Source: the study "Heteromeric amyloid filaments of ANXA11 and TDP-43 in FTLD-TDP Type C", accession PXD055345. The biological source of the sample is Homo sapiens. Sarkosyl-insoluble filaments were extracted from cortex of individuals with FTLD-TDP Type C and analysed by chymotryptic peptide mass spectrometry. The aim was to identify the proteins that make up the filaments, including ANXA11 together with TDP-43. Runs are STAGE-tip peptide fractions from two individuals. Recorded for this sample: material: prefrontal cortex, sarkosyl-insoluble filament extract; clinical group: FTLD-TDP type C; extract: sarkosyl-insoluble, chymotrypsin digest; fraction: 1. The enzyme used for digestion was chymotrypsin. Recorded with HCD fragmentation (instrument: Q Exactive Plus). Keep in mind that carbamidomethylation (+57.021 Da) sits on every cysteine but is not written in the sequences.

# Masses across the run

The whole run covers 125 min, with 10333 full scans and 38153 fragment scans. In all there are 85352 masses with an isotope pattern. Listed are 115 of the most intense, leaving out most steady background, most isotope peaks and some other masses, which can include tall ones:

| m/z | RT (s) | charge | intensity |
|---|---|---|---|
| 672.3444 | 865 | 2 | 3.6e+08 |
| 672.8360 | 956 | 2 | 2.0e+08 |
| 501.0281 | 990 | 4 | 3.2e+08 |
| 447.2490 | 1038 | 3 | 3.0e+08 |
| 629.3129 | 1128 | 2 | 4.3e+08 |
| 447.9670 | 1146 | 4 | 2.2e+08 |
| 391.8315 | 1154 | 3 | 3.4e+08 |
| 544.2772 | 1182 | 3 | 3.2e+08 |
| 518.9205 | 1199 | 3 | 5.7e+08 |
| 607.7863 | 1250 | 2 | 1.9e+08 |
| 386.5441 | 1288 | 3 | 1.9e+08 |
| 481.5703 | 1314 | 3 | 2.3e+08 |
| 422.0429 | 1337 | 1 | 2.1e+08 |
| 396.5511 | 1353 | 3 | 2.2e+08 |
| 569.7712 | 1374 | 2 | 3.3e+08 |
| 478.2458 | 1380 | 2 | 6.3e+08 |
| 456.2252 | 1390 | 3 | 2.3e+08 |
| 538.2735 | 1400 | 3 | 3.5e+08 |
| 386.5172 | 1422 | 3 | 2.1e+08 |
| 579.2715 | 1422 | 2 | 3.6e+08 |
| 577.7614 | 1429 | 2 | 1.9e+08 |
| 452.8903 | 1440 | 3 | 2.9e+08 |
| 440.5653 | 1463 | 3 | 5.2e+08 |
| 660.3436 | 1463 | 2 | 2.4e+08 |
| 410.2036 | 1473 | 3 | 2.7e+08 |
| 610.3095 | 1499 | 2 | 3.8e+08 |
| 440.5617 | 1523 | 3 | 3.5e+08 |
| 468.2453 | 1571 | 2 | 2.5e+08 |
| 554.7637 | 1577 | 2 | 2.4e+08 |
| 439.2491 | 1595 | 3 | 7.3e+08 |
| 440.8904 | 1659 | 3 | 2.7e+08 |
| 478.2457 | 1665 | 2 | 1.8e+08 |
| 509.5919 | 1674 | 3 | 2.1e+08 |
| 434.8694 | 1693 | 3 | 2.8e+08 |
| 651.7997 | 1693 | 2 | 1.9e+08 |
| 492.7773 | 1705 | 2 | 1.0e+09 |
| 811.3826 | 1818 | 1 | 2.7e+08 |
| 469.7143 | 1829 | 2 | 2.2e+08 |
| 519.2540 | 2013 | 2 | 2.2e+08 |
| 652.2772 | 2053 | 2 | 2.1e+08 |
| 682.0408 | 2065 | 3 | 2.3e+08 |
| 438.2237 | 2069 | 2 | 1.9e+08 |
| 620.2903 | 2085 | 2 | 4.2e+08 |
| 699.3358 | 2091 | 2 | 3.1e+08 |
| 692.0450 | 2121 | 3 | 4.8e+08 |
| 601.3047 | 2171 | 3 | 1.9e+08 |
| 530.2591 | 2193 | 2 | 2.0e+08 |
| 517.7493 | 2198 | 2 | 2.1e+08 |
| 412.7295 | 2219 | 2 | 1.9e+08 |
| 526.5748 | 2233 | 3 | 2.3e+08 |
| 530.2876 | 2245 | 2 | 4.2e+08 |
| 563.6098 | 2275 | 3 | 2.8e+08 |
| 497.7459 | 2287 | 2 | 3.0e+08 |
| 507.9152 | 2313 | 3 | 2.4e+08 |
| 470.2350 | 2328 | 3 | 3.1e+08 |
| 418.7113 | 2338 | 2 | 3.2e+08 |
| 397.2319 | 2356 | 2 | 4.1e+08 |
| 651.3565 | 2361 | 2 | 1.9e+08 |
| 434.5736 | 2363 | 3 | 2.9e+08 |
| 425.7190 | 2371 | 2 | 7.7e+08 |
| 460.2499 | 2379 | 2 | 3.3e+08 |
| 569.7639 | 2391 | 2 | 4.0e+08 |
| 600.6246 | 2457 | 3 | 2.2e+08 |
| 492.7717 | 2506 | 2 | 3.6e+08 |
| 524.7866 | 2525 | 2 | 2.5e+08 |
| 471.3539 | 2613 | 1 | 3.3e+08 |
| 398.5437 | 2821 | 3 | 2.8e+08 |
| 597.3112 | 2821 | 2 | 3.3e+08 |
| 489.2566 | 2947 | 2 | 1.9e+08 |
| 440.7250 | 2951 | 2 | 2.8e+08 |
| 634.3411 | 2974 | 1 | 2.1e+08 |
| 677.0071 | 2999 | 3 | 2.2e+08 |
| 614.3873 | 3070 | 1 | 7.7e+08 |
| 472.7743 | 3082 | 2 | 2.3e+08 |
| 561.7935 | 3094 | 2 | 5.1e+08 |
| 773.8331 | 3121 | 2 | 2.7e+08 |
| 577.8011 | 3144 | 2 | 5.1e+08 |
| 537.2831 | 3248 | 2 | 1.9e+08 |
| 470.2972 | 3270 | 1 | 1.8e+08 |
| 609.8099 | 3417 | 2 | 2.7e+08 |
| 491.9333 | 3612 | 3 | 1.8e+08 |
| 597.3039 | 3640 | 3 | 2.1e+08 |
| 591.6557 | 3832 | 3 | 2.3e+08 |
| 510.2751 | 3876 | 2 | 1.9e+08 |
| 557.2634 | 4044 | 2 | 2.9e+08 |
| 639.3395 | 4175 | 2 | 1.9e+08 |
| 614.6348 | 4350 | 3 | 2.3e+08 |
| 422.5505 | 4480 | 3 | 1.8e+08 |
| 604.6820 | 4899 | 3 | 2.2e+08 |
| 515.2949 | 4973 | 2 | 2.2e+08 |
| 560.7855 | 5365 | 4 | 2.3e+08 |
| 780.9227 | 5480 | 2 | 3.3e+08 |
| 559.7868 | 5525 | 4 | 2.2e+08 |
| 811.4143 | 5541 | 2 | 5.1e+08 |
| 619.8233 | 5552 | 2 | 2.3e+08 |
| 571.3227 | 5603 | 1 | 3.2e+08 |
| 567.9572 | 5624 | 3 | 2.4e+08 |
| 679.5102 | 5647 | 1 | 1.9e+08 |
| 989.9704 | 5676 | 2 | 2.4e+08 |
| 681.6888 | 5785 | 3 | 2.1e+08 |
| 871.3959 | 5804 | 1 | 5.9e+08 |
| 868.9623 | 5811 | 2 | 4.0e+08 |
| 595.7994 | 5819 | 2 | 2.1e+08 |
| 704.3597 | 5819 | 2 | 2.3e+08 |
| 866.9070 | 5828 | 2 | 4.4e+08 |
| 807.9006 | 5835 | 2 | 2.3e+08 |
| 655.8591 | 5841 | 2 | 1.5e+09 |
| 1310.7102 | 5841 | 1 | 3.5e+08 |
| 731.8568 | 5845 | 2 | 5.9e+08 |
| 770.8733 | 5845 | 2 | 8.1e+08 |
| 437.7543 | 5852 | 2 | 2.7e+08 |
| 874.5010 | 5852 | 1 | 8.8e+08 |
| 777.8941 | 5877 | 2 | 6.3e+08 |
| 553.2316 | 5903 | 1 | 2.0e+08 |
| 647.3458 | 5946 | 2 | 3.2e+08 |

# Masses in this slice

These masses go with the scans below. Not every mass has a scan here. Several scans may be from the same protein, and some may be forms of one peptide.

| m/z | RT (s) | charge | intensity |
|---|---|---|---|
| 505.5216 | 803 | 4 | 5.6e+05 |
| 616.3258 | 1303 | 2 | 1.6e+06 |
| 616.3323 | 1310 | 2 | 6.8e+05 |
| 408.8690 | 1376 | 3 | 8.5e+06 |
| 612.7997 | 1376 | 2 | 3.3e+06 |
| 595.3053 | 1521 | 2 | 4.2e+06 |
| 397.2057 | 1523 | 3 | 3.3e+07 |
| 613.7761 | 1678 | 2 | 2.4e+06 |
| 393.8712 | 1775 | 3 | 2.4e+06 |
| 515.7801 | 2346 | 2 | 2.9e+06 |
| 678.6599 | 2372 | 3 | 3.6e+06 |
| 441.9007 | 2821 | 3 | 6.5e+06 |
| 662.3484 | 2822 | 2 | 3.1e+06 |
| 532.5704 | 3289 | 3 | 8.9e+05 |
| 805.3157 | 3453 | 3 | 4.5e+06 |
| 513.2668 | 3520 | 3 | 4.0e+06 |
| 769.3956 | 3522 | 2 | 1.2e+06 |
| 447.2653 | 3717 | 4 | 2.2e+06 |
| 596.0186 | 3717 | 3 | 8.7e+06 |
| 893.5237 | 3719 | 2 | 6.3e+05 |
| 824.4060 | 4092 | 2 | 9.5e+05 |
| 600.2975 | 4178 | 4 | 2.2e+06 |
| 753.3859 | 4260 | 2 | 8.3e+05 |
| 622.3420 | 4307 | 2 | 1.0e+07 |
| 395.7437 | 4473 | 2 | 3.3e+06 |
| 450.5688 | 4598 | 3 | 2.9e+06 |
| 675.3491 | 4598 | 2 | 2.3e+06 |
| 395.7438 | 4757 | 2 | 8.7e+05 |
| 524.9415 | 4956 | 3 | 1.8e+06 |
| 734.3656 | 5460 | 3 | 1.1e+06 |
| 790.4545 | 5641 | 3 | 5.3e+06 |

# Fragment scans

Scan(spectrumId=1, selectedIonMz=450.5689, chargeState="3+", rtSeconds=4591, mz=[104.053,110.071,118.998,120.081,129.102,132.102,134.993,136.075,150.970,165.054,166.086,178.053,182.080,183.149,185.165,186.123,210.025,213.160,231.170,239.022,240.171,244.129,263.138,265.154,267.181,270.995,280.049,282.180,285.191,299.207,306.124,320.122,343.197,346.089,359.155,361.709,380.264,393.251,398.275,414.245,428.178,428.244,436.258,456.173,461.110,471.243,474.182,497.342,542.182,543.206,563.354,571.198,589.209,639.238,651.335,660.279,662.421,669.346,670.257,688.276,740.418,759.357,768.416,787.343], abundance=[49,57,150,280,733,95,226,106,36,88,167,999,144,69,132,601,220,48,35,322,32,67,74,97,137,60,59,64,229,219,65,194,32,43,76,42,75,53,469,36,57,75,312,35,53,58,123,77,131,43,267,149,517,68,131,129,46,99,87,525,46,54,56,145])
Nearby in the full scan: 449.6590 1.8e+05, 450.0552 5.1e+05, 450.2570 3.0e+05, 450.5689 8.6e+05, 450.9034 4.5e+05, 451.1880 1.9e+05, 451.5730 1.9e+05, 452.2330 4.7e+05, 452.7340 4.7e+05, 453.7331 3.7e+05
Interpretation: KDDDDVVIGKVF, probability 0.99
Protein: Actin-related protein 2/3 complex subunit 2 (ARPC2, O15144)
Labelled peaks: 166.086 (y1), 265.154 (y2), 393.251 (y3), 563.354 (y5), 282.180 (y5^2+), 662.421 (y6), 244.129 (b2), 359.155 (b3), 474.182 (b4), 589.209 (b5), 688.276 (b6), 787.343 (b7), 456.173 (b4-H2O), 571.198 (b5-H2O), 660.279 (a6), 285.191 (int GKV), 299.207 (int IGK), 346.089 (int DDD), 398.275 (int VIGK), 461.110 (int DDDD), 120.081 (F immonium)

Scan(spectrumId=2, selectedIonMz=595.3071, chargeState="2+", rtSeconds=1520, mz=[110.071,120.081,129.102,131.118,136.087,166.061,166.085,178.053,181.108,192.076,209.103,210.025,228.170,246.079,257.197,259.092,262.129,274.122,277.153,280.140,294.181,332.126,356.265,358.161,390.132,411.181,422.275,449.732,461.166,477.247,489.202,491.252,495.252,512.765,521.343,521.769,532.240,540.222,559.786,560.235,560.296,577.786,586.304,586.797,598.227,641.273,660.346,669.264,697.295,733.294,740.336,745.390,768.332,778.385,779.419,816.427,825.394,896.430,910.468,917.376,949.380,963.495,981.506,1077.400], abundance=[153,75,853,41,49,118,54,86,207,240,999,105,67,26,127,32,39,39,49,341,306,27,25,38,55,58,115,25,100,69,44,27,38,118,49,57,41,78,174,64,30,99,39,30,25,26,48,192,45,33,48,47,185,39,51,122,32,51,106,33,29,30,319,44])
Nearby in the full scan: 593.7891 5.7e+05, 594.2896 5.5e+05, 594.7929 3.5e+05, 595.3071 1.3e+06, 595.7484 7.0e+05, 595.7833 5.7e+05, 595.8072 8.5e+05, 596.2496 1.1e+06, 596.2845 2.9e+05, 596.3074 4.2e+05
Interpretation: AHAMEEVKKF, probability 0.99
Protein: KH domain-containing, RNA-binding, signal transduction-associated protein 1 (KHDRBS1, Q07666)
Labelled peaks: 166.085 (y1), 294.181 (y2), 422.275 (y3), 521.343 (y4), 910.468 (y7), 981.506 (y8), 491.252 (y8^2+), 559.786 (y9^2+), 209.103 (b2), 280.140 (b3), 411.181 (b4), 540.222 (b5), 669.264 (b6), 768.332 (b7), 896.430 (b8), 512.765 (b9^2+), 277.153 (y2-NH3), 963.495 (y8-H2O), 262.129 (b3-H2O), 181.108 (a2), 641.273 (a6), 740.336 (a7), 586.304 (parent-H2O^2+), 586.797 (parent-NH3^2+), 228.170 (int VK), 257.197 (int KK), 259.092 (int EE), 332.126 (int AME), 356.265 (int VKK), 358.161 (int EEV), 390.132 (int MEE), 461.166 (int AMEE), 489.202 (int MEEV), 110.071 (H immonium), 120.081 (F immonium)

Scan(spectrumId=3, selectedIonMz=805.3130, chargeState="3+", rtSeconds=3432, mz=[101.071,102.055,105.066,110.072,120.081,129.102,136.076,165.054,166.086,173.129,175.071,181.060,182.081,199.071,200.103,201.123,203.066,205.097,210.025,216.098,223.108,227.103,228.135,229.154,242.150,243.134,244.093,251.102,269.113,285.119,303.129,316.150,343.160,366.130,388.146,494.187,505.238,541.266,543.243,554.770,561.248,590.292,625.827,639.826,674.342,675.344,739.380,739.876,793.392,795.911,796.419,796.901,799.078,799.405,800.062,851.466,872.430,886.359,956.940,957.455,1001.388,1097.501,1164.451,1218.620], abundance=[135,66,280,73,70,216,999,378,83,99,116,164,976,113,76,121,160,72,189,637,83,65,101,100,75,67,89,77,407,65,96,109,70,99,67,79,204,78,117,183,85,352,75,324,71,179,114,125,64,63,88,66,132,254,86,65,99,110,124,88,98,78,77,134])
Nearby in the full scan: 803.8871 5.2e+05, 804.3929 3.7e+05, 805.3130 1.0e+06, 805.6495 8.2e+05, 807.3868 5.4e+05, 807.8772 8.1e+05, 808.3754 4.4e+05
Interpretation: SQSQGDSEYYDYGHGEVQDSY, probability 0.60 or another sequence or form, probability 0.40
Protein: KH domain-containing, RNA-binding, signal transduction-associated protein 1 (KHDRBS1, Q07666), if the peptide is right
Labelled peaks: 182.081 (y1), 269.113 (y2), 216.098 (b2), 303.129 (b3), 251.102 (y2-H2O), 366.130 (y3-H2O), 494.187 (y4-H2O), 199.071 (b2-NH3), 285.119 (b3-H2O), 343.160 (int VQD), 388.146 (int SQGD), 101.071 (Q immonium), 102.055 (E immonium), 110.072 (H immonium), 136.076 (Y immonium)

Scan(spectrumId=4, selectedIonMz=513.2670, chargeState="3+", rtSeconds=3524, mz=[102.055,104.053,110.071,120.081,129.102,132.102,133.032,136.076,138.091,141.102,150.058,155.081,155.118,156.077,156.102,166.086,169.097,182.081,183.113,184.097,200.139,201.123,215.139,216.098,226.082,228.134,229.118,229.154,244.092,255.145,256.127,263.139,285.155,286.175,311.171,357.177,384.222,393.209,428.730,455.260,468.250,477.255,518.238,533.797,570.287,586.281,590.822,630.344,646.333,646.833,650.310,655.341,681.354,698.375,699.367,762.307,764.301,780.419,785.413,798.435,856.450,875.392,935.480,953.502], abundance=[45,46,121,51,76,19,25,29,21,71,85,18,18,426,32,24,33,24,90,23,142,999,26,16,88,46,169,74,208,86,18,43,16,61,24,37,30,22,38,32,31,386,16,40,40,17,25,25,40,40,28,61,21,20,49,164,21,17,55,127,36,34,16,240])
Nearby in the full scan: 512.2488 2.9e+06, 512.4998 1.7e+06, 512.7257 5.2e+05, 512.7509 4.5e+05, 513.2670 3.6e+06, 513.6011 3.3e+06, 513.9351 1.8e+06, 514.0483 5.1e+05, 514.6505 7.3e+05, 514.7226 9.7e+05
Interpretation: DLENLPASKDSIVH, probability 0.99
Protein: Actin-related protein 2/3 complex subunit 2 (ARPC2, O15144)
Labelled peaks: 156.077 (y1), 255.145 (y2), 455.260 (y4), 228.134 (y4^2+), 570.287 (y5), 698.375 (y6), 785.413 (y7), 393.209 (y7^2+), 856.450 (y8), 428.730 (y8^2+), 953.502 (y9), 477.255 (y9^2+), 533.797 (y10^2+), 590.822 (y11^2+), 655.341 (y12^2+), 229.118 (b2), 681.354 (y6-NH3), 468.250 (y9-H2O^2+), 646.333 (y12-H2O^2+), 201.123 (a2), 141.102 (int PA-CO), 169.097 (int PA), 216.098 (int EN-CO), 226.082 (int EN-H2O), 244.092 (int EN), 256.127 (int PAS), 357.177 (int LEN), 384.222 (int PASK), 586.281 (int PASKDS), 102.055 (E immonium), 110.071 (H immonium), 646.833 (y12-H2O^2+ iso1)

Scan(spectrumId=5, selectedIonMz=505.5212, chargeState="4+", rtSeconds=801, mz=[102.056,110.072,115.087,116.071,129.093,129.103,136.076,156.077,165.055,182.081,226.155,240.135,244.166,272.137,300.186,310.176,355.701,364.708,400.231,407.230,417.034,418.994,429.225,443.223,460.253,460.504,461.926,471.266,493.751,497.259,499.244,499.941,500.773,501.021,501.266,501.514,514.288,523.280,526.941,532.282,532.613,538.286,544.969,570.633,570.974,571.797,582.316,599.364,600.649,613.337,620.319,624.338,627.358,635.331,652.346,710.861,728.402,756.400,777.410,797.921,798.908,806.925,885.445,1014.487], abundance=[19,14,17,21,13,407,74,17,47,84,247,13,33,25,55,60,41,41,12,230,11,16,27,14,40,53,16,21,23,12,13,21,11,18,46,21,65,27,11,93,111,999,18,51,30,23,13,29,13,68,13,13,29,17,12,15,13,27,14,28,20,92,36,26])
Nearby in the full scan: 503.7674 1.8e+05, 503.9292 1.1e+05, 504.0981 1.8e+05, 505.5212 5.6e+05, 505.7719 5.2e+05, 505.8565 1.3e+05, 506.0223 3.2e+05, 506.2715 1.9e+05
Interpretation: RDKAKEEELRKGGDPKY, probability 0.99
Protein: KH domain-containing, RNA-binding, signal transduction-associated protein 1 (KHDRBS1, Q07666)
Labelled peaks: 182.081 (y1), 310.176 (y2), 407.230 (y3), 710.861 (y12^2+), 272.137 (b2), 400.231 (b3), 471.266 (b4), 599.364 (b5), 300.186 (b5^2+), 728.402 (b6), 364.708 (b6^2+), 429.225 (b7^2+), 493.751 (b8^2+), 461.926 (b11^3+), 499.941 (b13^3+), 806.925 (b14^2+), 538.286 (b14^3+), 570.633 (b15^3+), 613.337 (b16^3+), 355.701 (b6-H2O^2+), 797.921 (b14-H2O^2+), 501.021 (parent-H2O^4+), 501.266 (parent-NH3^4+), 226.155 (int PK), 102.056 (E immonium), 136.076 (Y immonium), 501.514 (parent-NH3^4+ iso1)

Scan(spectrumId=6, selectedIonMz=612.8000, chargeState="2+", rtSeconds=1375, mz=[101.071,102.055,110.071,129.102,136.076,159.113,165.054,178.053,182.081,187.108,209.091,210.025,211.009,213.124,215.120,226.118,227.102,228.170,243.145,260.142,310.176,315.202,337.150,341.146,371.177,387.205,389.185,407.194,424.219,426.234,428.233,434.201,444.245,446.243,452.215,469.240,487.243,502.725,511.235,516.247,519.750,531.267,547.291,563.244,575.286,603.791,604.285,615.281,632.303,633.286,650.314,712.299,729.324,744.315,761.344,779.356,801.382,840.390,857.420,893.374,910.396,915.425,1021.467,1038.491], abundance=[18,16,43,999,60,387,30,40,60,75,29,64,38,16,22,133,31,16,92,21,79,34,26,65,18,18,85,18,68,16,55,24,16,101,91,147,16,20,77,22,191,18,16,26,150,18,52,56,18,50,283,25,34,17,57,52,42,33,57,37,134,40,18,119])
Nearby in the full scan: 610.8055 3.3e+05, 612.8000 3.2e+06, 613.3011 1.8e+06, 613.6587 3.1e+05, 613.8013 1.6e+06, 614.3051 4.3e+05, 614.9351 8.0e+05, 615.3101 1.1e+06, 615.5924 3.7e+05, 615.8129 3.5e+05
Interpretation: SVKMEPENKY, probability 0.99
Protein: KH domain-containing, RNA-binding, signal transduction-associated protein 1 (KHDRBS1, Q07666)
Labelled peaks: 182.081 (y1), 310.176 (y2), 424.219 (y3), 650.314 (y5), 779.356 (y6), 910.396 (y7), 1038.491 (y8), 519.750 (y8^2+), 187.108 (b2), 315.202 (b3), 446.243 (b4), 575.286 (b5), 801.382 (b7), 915.425 (b8), 407.194 (y3-NH3), 632.303 (y5-H2O), 633.286 (y5-NH3), 761.344 (y6-H2O), 893.374 (y7-NH3), 1021.467 (y8-NH3), 511.235 (y8-NH3^2+), 428.233 (b4-H2O), 159.113 (a2), 547.291 (a5), 603.791 (parent-H2O^2+), 604.285 (parent-NH3^2+), 209.091 (int EP-H2O), 227.102 (int EP), 228.170 (int VK), 243.145 (int NK), 260.142 (int KM), 341.146 (int PEN), 371.177 (int KME-H2O), 389.185 (int KME), 469.240 (int PENK), 102.055 (E immonium), 136.076 (Y immonium)

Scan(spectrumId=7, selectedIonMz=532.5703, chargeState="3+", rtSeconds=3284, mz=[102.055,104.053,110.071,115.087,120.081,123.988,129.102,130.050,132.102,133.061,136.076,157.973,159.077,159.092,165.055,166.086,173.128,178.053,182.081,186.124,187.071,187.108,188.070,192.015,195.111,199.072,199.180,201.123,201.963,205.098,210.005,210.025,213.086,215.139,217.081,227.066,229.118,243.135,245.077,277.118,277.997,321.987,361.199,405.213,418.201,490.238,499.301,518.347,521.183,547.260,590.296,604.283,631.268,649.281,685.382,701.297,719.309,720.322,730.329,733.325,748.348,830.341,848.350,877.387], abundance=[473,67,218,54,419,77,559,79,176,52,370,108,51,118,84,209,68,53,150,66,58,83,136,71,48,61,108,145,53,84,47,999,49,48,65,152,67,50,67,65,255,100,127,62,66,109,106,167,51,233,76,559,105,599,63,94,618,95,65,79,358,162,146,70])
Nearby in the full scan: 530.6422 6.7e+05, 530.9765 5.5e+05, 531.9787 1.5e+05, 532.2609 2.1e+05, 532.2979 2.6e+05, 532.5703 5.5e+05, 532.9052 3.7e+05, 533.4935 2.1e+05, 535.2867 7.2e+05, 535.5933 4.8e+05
Interpretation: KFEEDVEDGGERW, probability 0.99
Protein: Sodium-driven chloride bicarbonate exchanger (SLC4A10, Q6U841) (or a close relative)
Labelled peaks: 205.098 (y1), 361.199 (y2), 490.238 (y3), 547.260 (y4), 604.283 (y5), 719.309 (y6), 848.350 (y7), 405.213 (b3), 649.281 (b5), 748.348 (b6), 877.387 (b7), 701.297 (y6-H2O), 830.341 (y7-H2O), 631.268 (b5-H2O), 521.183 (int FEED), 102.055 (E immonium), 120.081 (F immonium), 159.092 (W immonium)

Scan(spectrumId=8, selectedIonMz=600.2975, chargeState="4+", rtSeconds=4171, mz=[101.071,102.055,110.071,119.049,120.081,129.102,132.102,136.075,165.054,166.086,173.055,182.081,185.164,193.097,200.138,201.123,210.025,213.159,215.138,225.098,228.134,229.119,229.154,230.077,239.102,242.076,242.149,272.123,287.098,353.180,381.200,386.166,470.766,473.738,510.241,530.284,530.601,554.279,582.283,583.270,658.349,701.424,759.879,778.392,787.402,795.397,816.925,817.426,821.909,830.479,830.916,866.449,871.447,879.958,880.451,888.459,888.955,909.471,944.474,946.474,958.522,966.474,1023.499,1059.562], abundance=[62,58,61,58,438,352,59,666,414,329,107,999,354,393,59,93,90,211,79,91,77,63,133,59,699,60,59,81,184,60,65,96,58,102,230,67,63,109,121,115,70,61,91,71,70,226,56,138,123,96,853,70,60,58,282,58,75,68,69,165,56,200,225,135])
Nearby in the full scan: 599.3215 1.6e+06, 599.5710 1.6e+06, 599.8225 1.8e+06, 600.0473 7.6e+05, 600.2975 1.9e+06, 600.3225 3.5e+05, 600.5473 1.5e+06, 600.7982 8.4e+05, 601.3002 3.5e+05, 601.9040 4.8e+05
Interpretation: SHREPPLELKDTDAAVGDNIGY via the M+1 peak, probability 0.99
Protein: Actin-related protein 2/3 complex subunit 2 (ARPC2, O15144)
Labelled peaks: 182.081 (y1), 239.102 (y2), 944.474 (y18^2+), 225.098 (b2), 381.200 (b3), 510.241 (b4), 817.426 (b7), 946.474 (b8), 473.738 (b8^2+), 1059.562 (b9), 530.284 (b9^2+), 759.879 (b13^2+), 795.397 (b14^2+), 530.601 (b14^3+), 830.916 (b15^2+), 554.279 (b15^3+), 880.451 (b16^2+), 966.474 (b18^2+), 1023.499 (b19^2+), 821.909 (b15-H2O^2+), 871.447 (b16-H2O^2+), 173.055 (int GD), 200.138 (int NI-CO), 228.134 (int NI), 230.077 (int DN), 242.149 (int AAV), 272.123 (int VGD), 287.098 (int GDN), 386.166 (int VGDN), 102.055 (E immonium), 110.071 (H immonium), 136.075 (Y immonium)

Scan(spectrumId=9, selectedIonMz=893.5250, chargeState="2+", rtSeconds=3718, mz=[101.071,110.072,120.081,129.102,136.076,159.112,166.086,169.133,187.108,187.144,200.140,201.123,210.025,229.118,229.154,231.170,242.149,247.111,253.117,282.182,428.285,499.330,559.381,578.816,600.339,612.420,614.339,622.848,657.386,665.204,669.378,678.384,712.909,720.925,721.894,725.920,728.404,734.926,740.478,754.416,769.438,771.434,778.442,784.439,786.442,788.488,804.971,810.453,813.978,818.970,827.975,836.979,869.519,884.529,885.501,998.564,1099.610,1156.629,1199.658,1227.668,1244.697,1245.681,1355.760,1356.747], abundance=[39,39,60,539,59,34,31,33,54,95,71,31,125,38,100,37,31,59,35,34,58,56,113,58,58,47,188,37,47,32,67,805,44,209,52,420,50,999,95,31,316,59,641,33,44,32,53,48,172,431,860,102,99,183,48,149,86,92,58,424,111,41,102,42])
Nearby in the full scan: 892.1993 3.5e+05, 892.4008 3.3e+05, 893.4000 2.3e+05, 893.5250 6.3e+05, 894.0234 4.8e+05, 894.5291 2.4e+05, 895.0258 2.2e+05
Interpretation: TIKRLQEETGAKISVL, probability 0.99
Protein: KH domain-containing, RNA-binding, signal transduction-associated protein 1 (KHDRBS1, Q07666)
Labelled peaks: 231.170 (y2), 559.381 (y5), 788.488 (y8), 499.330 (b4), 612.420 (b5), 740.478 (b6), 869.519 (b7), 998.564 (b8), 1099.610 (b9), 1156.629 (b10), 578.816 (b10^2+), 1227.668 (b11), 614.339 (b11^2+), 1355.760 (b12), 678.384 (b12^2+), 734.926 (b13^2+), 778.442 (b14^2+), 827.975 (b15^2+), 669.378 (b12-H2O^2+), 725.920 (b13-H2O^2+), 769.438 (b14-H2O^2+), 818.970 (b15-H2O^2+), 187.144 (a2), 159.112 (int SV-CO), 187.108 (int SV), 200.140 (int AK), 201.123 (int IS), 242.149 (int LQ), 428.285 (int KISV), 101.071 (Q immonium)

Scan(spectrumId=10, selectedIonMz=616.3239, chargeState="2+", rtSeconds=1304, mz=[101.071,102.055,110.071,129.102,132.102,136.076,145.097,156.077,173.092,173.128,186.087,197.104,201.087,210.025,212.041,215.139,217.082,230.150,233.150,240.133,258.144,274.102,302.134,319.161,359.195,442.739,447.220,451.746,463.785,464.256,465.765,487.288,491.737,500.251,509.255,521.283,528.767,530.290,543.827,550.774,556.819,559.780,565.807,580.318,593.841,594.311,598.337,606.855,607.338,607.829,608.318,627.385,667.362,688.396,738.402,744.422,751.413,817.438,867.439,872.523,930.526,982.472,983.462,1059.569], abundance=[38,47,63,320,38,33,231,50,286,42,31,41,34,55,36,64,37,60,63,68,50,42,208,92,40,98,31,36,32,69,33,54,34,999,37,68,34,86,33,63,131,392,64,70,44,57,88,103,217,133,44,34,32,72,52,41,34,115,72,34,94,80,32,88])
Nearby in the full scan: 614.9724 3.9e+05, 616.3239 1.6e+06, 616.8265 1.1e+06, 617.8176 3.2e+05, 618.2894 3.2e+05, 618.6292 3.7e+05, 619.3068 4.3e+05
Interpretation: TAEIEKIQKGD, probability 0.90
Protein: KH domain-containing, RNA-binding, signal transduction-associated protein 1 (KHDRBS1, Q07666)
Labelled peaks: 319.161 (y3), 447.220 (y4), 688.396 (y6), 817.438 (y7), 930.526 (y8), 465.765 (y8^2+), 1059.569 (y9), 530.290 (y9^2+), 565.807 (y10^2+), 173.092 (b2), 302.134 (b3), 521.283 (y9-H2O^2+), 145.097 (a2), 101.071 (Q immonium), 102.055 (E immonium)

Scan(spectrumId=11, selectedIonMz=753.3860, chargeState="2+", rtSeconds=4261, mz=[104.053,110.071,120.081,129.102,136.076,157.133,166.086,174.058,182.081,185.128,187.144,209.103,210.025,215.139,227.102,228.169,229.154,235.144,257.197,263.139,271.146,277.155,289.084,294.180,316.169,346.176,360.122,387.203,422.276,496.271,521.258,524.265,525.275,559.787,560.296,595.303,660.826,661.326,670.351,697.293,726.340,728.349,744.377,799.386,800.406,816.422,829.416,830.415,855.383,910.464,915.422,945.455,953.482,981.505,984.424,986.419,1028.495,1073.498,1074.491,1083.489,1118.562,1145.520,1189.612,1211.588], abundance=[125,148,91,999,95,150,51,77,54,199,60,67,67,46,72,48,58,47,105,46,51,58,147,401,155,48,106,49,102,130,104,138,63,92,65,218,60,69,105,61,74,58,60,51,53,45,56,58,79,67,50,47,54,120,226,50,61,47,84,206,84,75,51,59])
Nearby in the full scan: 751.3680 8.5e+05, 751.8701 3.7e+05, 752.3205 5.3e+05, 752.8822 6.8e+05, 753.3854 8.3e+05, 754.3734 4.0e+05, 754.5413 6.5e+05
Interpretation: ALMAHAMEEVKKF via the M+1 peak, probability 0.99
Protein: KH domain-containing, RNA-binding, signal transduction-associated protein 1 (KHDRBS1, Q07666)
Labelled peaks: 166.086 (y1), 294.180 (y2), 422.276 (y3), 910.464 (y7), 981.505 (y8), 1118.562 (y9), 559.787 (y9^2+), 1189.612 (y10), 660.826 (y11^2+), 185.128 (b2), 316.169 (b3), 387.203 (b4), 524.265 (b5), 595.303 (b6), 726.340 (b7), 855.383 (b8), 984.424 (b9), 1083.489 (b10), 1211.588 (b11), 670.351 (b12^2+), 277.155 (y2-NH3), 157.133 (a2), 496.271 (a5), 744.377 (parent-NH3^2+), 209.103 (int AH), 228.169 (int VK), 257.197 (int KK), 104.053 (M immonium), 110.071 (H immonium), 120.081 (F immonium), 661.326 (y11^2+ iso1)

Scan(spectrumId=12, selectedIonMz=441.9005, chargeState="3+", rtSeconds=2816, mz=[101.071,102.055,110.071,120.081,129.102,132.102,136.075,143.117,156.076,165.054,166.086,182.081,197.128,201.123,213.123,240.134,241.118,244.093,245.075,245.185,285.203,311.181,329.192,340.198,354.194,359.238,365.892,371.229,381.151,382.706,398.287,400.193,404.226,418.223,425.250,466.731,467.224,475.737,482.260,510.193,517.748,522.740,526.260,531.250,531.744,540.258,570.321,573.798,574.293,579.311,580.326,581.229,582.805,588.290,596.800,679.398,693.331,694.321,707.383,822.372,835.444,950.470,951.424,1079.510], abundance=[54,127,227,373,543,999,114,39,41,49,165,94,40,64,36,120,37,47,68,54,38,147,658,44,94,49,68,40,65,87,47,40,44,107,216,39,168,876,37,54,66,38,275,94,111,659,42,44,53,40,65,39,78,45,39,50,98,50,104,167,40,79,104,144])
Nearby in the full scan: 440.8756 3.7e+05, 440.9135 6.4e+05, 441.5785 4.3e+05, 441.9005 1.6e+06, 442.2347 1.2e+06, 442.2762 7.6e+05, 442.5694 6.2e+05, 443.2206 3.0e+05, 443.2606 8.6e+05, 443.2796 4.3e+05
Interpretation: KELQAHGADELL, probability 0.99
Protein: Actin-related protein 2/3 complex subunit 2 (ARPC2, O15144)
Labelled peaks: 132.102 (y1), 245.185 (y2), 371.229 (b3), 570.321 (b5), 707.383 (b6), 354.194 (b6^2+), 382.706 (b7^2+), 835.444 (b8), 418.223 (b8^2+), 950.470 (b9), 475.737 (b9^2+), 1079.510 (b10), 540.258 (b10^2+), 596.800 (b11^2+), 240.134 (b2-H2O), 241.118 (b2-NH3), 482.260 (b4-NH3), 466.731 (b9-H2O^2+), 467.224 (b9-NH3^2+), 531.250 (b10-H2O^2+), 531.744 (b10-NH3^2+), 588.290 (b11-NH3^2+), 244.093 (int GAD), 245.075 (int DE), 381.151 (int HGAD), 101.071 (Q immonium), 102.055 (E immonium), 110.071 (H immonium)

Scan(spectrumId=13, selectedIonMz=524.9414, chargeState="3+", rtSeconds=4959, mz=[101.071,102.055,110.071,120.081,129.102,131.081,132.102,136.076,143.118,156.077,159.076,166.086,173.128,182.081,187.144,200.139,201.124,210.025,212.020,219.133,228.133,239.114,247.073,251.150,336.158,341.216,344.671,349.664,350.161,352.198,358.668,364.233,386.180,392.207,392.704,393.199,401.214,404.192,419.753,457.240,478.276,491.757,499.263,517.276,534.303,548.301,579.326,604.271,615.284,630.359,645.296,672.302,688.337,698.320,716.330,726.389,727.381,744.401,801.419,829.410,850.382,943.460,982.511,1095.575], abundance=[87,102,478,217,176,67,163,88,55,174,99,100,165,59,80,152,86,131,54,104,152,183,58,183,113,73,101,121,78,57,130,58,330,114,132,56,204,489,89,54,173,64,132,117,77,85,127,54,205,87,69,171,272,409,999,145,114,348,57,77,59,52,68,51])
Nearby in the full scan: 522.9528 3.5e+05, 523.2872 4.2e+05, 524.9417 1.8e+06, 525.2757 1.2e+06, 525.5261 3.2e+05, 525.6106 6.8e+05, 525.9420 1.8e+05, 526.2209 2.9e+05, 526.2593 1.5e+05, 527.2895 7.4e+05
Interpretation: ASARDNTINLIHTF, probability 0.99
Protein: Actin-related protein 2/3 complex subunit 2 (ARPC2, O15144)
Labelled peaks: 166.086 (y1), 404.192 (y3), 517.276 (y4), 630.359 (y5), 744.401 (y6), 159.076 (b2), 615.284 (b6), 716.330 (b7), 358.668 (b7^2+), 829.410 (b8), 943.460 (b9), 386.180 (y3-H2O), 499.263 (y4-H2O), 726.389 (y6-H2O), 727.381 (y6-NH3), 698.320 (b7-H2O), 349.664 (b7-H2O^2+), 131.081 (a2), 688.337 (a7), 801.419 (a8), 200.139 (int IN-CO), 228.133 (int IN), 239.114 (int HT), 251.150 (int IH), 341.216 (int INL), 352.198 (int IHT), 364.233 (int LIH), 478.276 (int NLIH), 110.071 (H immonium), 120.081 (F immonium)

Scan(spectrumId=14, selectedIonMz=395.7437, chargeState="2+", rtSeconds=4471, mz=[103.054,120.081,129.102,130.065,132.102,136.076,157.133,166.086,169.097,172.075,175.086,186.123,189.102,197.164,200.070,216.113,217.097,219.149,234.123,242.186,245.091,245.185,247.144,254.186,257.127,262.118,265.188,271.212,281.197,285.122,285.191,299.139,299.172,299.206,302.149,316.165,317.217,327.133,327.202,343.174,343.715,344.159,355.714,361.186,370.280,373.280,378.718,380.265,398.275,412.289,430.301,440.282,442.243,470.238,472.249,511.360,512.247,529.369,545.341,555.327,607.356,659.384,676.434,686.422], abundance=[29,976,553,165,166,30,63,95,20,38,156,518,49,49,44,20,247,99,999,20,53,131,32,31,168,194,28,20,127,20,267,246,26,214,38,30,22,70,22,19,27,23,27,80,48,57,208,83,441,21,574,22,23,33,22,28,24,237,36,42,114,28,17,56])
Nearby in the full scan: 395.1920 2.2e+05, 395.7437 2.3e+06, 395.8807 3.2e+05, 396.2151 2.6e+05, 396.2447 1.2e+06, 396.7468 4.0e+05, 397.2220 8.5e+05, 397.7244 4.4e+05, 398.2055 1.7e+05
Interpretation: NFVGKIL, probability 0.70 or NFVGKLL, probability 0.30
Leucine and isoleucine cannot be told apart here.
Protein: KH domain-containing, RNA-binding, signal transduction-associated protein 1 (KHDRBS1, Q07666) (or a close relative)
Labelled peaks (best match): 132.102 (y1), 245.185 (y2), 373.280 (y3), 430.301 (y4), 529.369 (y5), 265.188 (y5^2+), 676.434 (y6), 262.118 (b2), 361.186 (b3), 659.384 (b6), 412.289 (y4-H2O), 245.091 (b2-NH3), 343.174 (b3-H2O), 344.159 (b3-NH3), 234.123 (a2), 186.123 (int GK), 219.149 (int FV-CO), 242.186 (int KI), 247.144 (int FV), 285.191 (int VGK), 299.206 (int GKI), 398.275 (int VGKI), 120.081 (F immonium)

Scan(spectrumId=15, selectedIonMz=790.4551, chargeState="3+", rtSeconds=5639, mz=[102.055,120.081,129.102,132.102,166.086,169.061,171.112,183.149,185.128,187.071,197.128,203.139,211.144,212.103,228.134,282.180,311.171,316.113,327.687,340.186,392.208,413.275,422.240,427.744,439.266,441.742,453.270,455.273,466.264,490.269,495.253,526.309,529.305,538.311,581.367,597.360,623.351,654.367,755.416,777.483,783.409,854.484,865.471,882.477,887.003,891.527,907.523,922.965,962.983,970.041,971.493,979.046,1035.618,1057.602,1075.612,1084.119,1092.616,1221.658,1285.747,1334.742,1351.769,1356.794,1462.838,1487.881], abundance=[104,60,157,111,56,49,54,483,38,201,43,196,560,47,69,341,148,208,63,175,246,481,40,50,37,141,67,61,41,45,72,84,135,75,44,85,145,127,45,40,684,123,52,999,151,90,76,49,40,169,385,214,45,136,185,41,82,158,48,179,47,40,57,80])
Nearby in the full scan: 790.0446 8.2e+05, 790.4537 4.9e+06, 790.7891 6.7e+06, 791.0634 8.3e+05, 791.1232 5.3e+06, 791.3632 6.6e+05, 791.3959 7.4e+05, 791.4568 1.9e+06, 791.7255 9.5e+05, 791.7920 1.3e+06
Interpretation: unassigned

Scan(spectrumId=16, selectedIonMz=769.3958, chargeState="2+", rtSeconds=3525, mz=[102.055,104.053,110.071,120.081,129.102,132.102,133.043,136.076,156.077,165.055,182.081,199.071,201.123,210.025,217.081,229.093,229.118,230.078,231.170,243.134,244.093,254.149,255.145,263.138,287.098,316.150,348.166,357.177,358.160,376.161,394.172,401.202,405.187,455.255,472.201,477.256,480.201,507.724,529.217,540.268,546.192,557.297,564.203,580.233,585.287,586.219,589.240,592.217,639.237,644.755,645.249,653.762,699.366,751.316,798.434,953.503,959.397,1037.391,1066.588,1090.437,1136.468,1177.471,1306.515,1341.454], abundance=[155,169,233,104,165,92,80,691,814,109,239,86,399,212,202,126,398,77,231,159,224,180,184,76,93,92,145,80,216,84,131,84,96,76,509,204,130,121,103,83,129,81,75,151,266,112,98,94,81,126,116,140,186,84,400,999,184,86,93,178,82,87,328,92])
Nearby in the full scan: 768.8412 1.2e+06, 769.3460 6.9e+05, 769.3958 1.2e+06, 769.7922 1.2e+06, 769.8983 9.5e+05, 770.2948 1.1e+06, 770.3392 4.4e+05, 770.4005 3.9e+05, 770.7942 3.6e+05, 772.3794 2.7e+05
The same neutral mass as scan 4, in a different charge state and at about the same time. The peaks in common include that scan's b2, y1, y2, y9 and y9^2+.
Interpretation: DLENLPASKDSIVH, probability 0.99
Protein: Actin-related protein 2/3 complex subunit 2 (ARPC2, O15144)
Labelled peaks: 156.077 (y1), 255.145 (y2), 953.503 (y9), 477.256 (y9^2+), 1066.588 (y10), 229.118 (b2), 358.160 (b3), 472.201 (b4), 585.287 (b5), 201.123 (a2), 316.150 (int DSI), 357.177 (int LEN), 102.055 (E immonium), 110.071 (H immonium)

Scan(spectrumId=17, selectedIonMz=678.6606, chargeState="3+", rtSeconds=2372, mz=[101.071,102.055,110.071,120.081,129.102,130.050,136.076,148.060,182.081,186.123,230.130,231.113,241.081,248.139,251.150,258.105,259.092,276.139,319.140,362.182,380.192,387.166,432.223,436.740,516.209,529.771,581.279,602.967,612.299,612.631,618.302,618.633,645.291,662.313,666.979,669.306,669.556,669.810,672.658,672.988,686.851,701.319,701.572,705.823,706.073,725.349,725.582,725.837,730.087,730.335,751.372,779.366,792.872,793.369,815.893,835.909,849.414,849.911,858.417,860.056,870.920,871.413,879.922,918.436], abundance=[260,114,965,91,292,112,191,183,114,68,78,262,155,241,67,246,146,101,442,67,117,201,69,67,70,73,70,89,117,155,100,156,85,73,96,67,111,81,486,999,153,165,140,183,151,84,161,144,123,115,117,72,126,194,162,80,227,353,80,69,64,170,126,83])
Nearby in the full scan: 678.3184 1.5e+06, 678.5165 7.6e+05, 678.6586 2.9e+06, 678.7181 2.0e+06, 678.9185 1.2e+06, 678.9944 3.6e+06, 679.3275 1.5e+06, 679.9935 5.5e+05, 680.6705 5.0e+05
Interpretation: QFQEEGKEGENRAVIHY, probability 0.99
Protein: Actin-related protein 2/3 complex subunit 2 (ARPC2, O15144)
Labelled peaks: 182.081 (y1), 319.140 (y2), 432.223 (y3), 436.740 (y7^2+), 529.771 (y9^2+), 686.851 (y12^2+), 751.372 (y13^2+), 815.893 (y14^2+), 879.922 (y15^2+), 858.417 (b15^2+), 870.920 (y15-H2O^2+), 871.413 (y15-NH3^2+), 387.166 (b3-NH3), 516.209 (b4-NH3), 792.872 (b14-H2O^2+), 793.369 (b14-NH3^2+), 849.414 (b15-H2O^2+), 849.911 (b15-NH3^2+), 918.436 (b16-NH3^2+), 101.071 (a1), 248.139 (a2), 672.658 (parent-H2O^3+), 672.988 (parent-NH3^3+), 186.123 (int GK), 241.081 (int EE-H2O), 251.150 (int IH), 259.092 (int EE), 102.055 (E immonium), 110.071 (H immonium), 120.081 (F immonium), 136.076 (Y immonium)

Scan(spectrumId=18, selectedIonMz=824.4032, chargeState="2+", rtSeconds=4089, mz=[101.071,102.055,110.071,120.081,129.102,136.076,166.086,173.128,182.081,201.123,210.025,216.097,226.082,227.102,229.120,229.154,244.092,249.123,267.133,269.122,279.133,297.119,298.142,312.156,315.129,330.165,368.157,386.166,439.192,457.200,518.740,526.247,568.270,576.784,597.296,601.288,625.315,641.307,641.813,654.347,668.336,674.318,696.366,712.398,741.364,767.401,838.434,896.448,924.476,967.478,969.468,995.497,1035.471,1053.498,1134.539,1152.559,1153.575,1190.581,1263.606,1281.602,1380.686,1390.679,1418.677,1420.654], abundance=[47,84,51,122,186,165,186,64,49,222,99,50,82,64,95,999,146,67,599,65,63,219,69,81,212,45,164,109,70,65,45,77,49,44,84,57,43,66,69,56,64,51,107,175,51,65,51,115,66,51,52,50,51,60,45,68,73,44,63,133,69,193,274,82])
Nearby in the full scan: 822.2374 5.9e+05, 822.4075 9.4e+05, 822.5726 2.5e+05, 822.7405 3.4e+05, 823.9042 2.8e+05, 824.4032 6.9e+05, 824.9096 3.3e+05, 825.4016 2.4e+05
Interpretation: ENAAAGNKPEAVEVTF via the M+1 peak, probability 0.99
Protein: Actin-related protein 2/3 complex subunit 2 (ARPC2, O15144)
Labelled peaks: 166.086 (y1), 267.133 (y2), 244.092 (b2), 315.129 (b3), 386.166 (b4), 457.200 (b5), 1053.498 (b11), 1152.559 (b12), 576.784 (b12^2+), 1281.602 (b13), 641.307 (b13^2+), 741.364 (b15^2+), 249.123 (y2-H2O), 226.082 (b2-H2O), 297.119 (b3-H2O), 368.157 (b4-H2O), 439.192 (b5-H2O), 518.740 (b11-NH3^2+), 568.270 (b12-NH3^2+), 102.055 (a1), 216.097 (a2), 173.128 (int VT-CO), 201.123 (int VT), 227.102 (int PE), 229.120 (int VE), 312.156 (int EVT-H2O), 330.165 (int EVT), 526.247 (int PEAVE), 625.315 (int PEAVEV), 120.081 (F immonium), 641.813 (b13^2+ iso1)

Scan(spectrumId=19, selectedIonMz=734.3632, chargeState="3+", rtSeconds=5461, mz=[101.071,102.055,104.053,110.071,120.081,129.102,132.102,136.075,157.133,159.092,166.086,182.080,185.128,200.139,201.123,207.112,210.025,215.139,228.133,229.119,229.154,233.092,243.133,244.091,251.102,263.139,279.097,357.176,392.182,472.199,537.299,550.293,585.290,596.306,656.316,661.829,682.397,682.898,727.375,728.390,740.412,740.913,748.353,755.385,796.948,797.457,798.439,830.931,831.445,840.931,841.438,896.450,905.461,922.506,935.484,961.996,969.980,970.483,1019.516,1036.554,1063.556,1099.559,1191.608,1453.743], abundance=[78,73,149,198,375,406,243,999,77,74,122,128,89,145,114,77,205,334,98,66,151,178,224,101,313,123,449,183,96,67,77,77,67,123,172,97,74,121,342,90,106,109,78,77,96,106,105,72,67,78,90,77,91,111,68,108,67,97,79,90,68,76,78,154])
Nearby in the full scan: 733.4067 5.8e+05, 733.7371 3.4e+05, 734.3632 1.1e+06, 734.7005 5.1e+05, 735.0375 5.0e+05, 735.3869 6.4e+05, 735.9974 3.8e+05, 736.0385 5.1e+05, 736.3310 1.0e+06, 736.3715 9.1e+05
Interpretation: YDLENLPASKDSIVHQAGML, probability 0.90
Protein: Actin-related protein 2/3 complex subunit 2 (ARPC2, O15144)
Labelled peaks: 132.102 (y1), 263.139 (y2), 656.316 (y6), 755.385 (y7), 1453.743 (y14), 727.375 (y14^2+), 840.931 (y16^2+), 905.461 (y17^2+), 961.996 (y18^2+), 1019.516 (y19^2+), 279.097 (b2), 392.182 (b3), 748.353 (b6), 969.980 (b18^2+), 896.450 (y17-H2O^2+), 251.102 (a2), 200.139 (int NL-CO), 201.123 (int SI), 215.139 (int LE-CO), 228.133 (int NL), 229.119 (int DL), 243.133 (int LE), 244.091 (int EN), 357.176 (int LEN), 472.199 (int DLEN), 101.071 (Q immonium), 102.055 (E immonium), 104.053 (M immonium), 110.071 (H immonium), 136.075 (Y immonium), 841.438 (y16^2+ iso1), 970.483 (b18^2+ iso1)

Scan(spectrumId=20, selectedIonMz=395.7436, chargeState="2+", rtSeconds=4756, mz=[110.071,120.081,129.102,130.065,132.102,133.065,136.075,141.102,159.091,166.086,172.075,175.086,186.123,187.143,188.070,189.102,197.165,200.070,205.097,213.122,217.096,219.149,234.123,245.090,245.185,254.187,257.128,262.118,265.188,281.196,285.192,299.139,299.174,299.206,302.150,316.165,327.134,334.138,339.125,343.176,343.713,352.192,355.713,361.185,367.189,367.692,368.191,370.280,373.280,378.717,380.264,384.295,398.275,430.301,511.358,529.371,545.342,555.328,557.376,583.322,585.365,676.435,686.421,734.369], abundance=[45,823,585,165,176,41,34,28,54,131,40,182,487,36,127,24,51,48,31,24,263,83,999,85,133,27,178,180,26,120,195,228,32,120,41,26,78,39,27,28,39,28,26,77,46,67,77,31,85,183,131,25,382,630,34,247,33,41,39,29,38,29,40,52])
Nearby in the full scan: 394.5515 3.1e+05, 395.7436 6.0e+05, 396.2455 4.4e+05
Interpretation: NFVGKIL, probability 0.70 or NFVGKLL, probability 0.30
Leucine and isoleucine cannot be told apart here.
Protein: KH domain-containing, RNA-binding, signal transduction-associated protein 1 (KHDRBS1, Q07666) (or a close relative)
Labelled peaks (best match): 132.102 (y1), 245.185 (y2), 373.280 (y3), 430.301 (y4), 529.371 (y5), 265.188 (y5^2+), 676.435 (y6), 262.118 (b2), 361.185 (b3), 245.090 (b2-NH3), 343.176 (b3-H2O), 234.123 (a2), 186.123 (int GK), 285.192 (int VGK), 299.206 (int GKI), 398.275 (int VGKI), 120.081 (F immonium)

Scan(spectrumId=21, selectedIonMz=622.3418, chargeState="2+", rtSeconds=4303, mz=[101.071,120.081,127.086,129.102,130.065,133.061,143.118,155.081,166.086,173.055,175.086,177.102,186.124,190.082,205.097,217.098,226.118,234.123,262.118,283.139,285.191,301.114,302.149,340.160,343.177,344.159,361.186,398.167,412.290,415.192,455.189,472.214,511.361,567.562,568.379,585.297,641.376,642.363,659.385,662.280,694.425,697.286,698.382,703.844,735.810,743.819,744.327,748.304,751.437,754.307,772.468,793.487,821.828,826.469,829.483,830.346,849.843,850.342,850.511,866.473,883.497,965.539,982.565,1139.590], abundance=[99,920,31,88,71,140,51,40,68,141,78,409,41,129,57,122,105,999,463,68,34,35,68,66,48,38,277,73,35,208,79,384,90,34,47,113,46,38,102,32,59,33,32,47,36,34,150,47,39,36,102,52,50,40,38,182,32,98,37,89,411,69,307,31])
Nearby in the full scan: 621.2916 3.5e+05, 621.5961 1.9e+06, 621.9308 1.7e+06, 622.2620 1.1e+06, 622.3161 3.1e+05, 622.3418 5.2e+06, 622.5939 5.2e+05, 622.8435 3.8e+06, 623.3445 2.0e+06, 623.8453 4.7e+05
Interpretation: NFVGKILGPQGN, probability 0.99
Protein: KH domain-containing, RNA-binding, signal transduction-associated protein 1 (KHDRBS1, Q07666)
Labelled peaks: 133.061 (y1), 190.082 (y2), 415.192 (y4), 472.214 (y5), 585.297 (y6), 698.382 (y7), 826.469 (y8), 883.497 (y9), 982.565 (y10), 262.118 (b2), 361.186 (b3), 659.385 (b6), 772.468 (b7), 829.483 (b8), 173.055 (y2-NH3), 301.114 (y3-NH3), 398.167 (y4-NH3), 455.189 (y5-NH3), 866.473 (y9-NH3), 965.539 (y10-NH3), 343.177 (b3-H2O), 344.159 (b3-NH3), 641.376 (b6-H2O), 642.363 (b6-NH3), 234.123 (a2), 127.086 (int GP-CO), 155.081 (int GP), 186.124 (int GK), 226.118 (int PQ), 283.139 (int GPQ), 285.191 (int VGK), 340.160 (int GPQG), 412.290 (int GKIL), 101.071 (Q immonium), 120.081 (F immonium)

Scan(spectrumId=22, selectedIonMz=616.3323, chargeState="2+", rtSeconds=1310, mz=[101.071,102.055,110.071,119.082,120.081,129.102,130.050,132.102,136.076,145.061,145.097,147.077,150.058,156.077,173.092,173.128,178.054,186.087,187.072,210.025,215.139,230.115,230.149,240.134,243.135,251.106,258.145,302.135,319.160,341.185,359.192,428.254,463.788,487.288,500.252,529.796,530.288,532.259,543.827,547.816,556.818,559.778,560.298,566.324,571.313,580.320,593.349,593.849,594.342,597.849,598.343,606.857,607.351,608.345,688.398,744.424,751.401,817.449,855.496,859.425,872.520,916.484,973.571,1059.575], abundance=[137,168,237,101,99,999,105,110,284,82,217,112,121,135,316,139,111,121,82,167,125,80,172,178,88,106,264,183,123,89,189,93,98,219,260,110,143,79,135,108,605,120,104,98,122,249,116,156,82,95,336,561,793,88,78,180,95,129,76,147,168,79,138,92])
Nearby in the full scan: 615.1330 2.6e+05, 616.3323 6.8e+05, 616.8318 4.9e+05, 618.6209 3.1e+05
The same precursor as scan 10 and at about the same time. The peaks in common include that scan's b2, b3, y3, y6, y7, y9 and y9^2+.
Interpretation: TAEIEKIQKGD, probability 0.85 or another sequence or form, probability 0.15
Protein: KH domain-containing, RNA-binding, signal transduction-associated protein 1 (KHDRBS1, Q07666)
Labelled peaks: 319.160 (y3), 560.298 (y5), 688.398 (y6), 817.449 (y7), 1059.575 (y9), 530.288 (y9^2+), 173.092 (b2), 302.135 (b3), 145.097 (a2), 101.071 (Q immonium), 102.055 (E immonium)

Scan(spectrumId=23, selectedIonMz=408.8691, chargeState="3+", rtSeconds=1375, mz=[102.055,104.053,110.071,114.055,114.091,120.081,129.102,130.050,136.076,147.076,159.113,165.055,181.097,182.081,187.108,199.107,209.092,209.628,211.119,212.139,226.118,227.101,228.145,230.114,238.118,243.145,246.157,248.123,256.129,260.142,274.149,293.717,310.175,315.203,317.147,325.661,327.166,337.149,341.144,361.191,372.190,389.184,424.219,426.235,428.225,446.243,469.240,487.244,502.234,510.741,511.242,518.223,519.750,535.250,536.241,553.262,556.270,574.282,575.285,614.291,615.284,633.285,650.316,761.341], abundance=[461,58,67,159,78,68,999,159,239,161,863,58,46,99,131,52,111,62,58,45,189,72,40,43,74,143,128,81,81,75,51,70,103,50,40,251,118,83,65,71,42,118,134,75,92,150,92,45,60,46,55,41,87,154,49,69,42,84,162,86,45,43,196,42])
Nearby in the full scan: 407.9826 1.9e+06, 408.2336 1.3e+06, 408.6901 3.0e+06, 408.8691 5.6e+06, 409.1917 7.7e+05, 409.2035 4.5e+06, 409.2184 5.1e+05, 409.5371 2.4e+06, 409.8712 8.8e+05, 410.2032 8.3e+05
The same neutral mass as scan 6, in a different charge state and at about the same time. Recurring here: that scan's b3, b4, b5, y1, y2, y3, y5 and y8^2+.
Interpretation: SVKMEPENKY, probability 0.99
Protein: KH domain-containing, RNA-binding, signal transduction-associated protein 1 (KHDRBS1, Q07666)
Labelled peaks: 182.081 (y1), 310.175 (y2), 424.219 (y3), 553.262 (y4), 650.316 (y5), 325.661 (y5^2+), 519.750 (y8^2+), 187.108 (b2), 315.203 (b3), 446.243 (b4), 575.285 (b5), 147.076 (y2-NH3^2+), 535.250 (y4-H2O), 536.241 (y4-NH3), 633.285 (y5-NH3), 317.147 (y5-NH3^2+), 761.341 (y6-H2O), 510.741 (y8-H2O^2+), 511.242 (y8-NH3^2+), 159.113 (a2), 199.107 (int EP-CO), 209.092 (int EP-H2O), 227.101 (int EP), 243.145 (int NK), 260.142 (int KM), 341.144 (int PEN), 372.190 (int ENK), 389.184 (int KME), 469.240 (int PENK), 102.055 (E immonium), 104.053 (M immonium), 136.076 (Y immonium)

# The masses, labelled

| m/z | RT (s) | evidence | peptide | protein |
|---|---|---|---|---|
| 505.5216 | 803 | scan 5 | RDKAKEEELRKGGDPKY | KHDRBS1 |
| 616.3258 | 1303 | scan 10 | TAEIEKIQKGD | KHDRBS1 |
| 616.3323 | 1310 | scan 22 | TAEIEKIQKGD | KHDRBS1 |
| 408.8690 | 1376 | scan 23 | SVKMEPENKY | KHDRBS1 |
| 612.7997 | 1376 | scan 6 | SVKMEPENKY | KHDRBS1 |
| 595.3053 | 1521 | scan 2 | AHAMEEVKKF | KHDRBS1 |
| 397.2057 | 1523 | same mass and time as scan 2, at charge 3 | AHAMEEVKKF | KHDRBS1 |
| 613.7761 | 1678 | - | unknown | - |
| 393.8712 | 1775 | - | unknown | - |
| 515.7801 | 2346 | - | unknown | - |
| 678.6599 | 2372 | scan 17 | QFQEEGKEGENRAVIHY | ARPC2 |
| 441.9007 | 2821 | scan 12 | KELQAHGADELL | ARPC2 |
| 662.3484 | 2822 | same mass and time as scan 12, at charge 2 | KELQAHGADELL | ARPC2 |
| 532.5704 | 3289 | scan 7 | KFEEDVEDGGERW | SLC4A10 (or a close relative) |
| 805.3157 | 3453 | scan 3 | SQSQGDSEYYDYGHGEVQDSY (uncertain) | KHDRBS1, if the peptide is right |
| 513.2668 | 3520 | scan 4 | DLENLPASKDSIVH | ARPC2 |
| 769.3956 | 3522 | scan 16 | DLENLPASKDSIVH | ARPC2 |
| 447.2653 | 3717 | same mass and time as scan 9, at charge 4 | TIKRLQEETGAKISVL | KHDRBS1 |
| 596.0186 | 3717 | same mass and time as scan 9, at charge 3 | TIKRLQEETGAKISVL | KHDRBS1 |
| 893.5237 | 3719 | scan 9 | TIKRLQEETGAKISVL | KHDRBS1 |
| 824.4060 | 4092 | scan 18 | ENAAAGNKPEAVEVTF via the M+1 peak | ARPC2 |
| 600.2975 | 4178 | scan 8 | SHREPPLELKDTDAAVGDNIGY via the M+1 peak | ARPC2 |
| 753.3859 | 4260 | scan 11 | ALMAHAMEEVKKF via the M+1 peak | KHDRBS1 |
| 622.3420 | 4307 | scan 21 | NFVGKILGPQGN | KHDRBS1 |
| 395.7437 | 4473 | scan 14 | NFVGKIL (I or L uncertain) | KHDRBS1 (or a close relative) |
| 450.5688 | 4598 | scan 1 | KDDDDVVIGKVF | ARPC2 |
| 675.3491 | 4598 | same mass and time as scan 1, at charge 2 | KDDDDVVIGKVF | ARPC2 |
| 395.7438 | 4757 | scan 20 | NFVGKIL (I or L uncertain) | KHDRBS1 (or a close relative) |
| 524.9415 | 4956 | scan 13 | ASARDNTINLIHTF | ARPC2 |
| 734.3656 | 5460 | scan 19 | YDLENLPASKDSIVHQAGML | ARPC2 |
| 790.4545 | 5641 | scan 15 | unknown | - |

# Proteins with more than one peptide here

- Scans 1, 4, 8, 12, 13, 16, 17, 18 and 19: 8 peptides of Actin-related protein 2/3 complex subunit 2 (ARPC2, O15144). These scans cover residues 20-35, 65-76, 97-116, 130-146, 170-181, 201-222 and 234-247 of its 300 residues.
- Scans 2, 5, 6, 9, 10, 11, 14, 20, 21, 22 and 23: 8 peptides of KH domain-containing, RNA-binding, signal transduction-associated protein 1 (KHDRBS1, Q07666). These scans cover residues 94-103, 126-136, 171-198, 204-220 and 242-254 of its 443 residues. 1 of the peptides could also come from a close relative. Scan 3 may belong here too.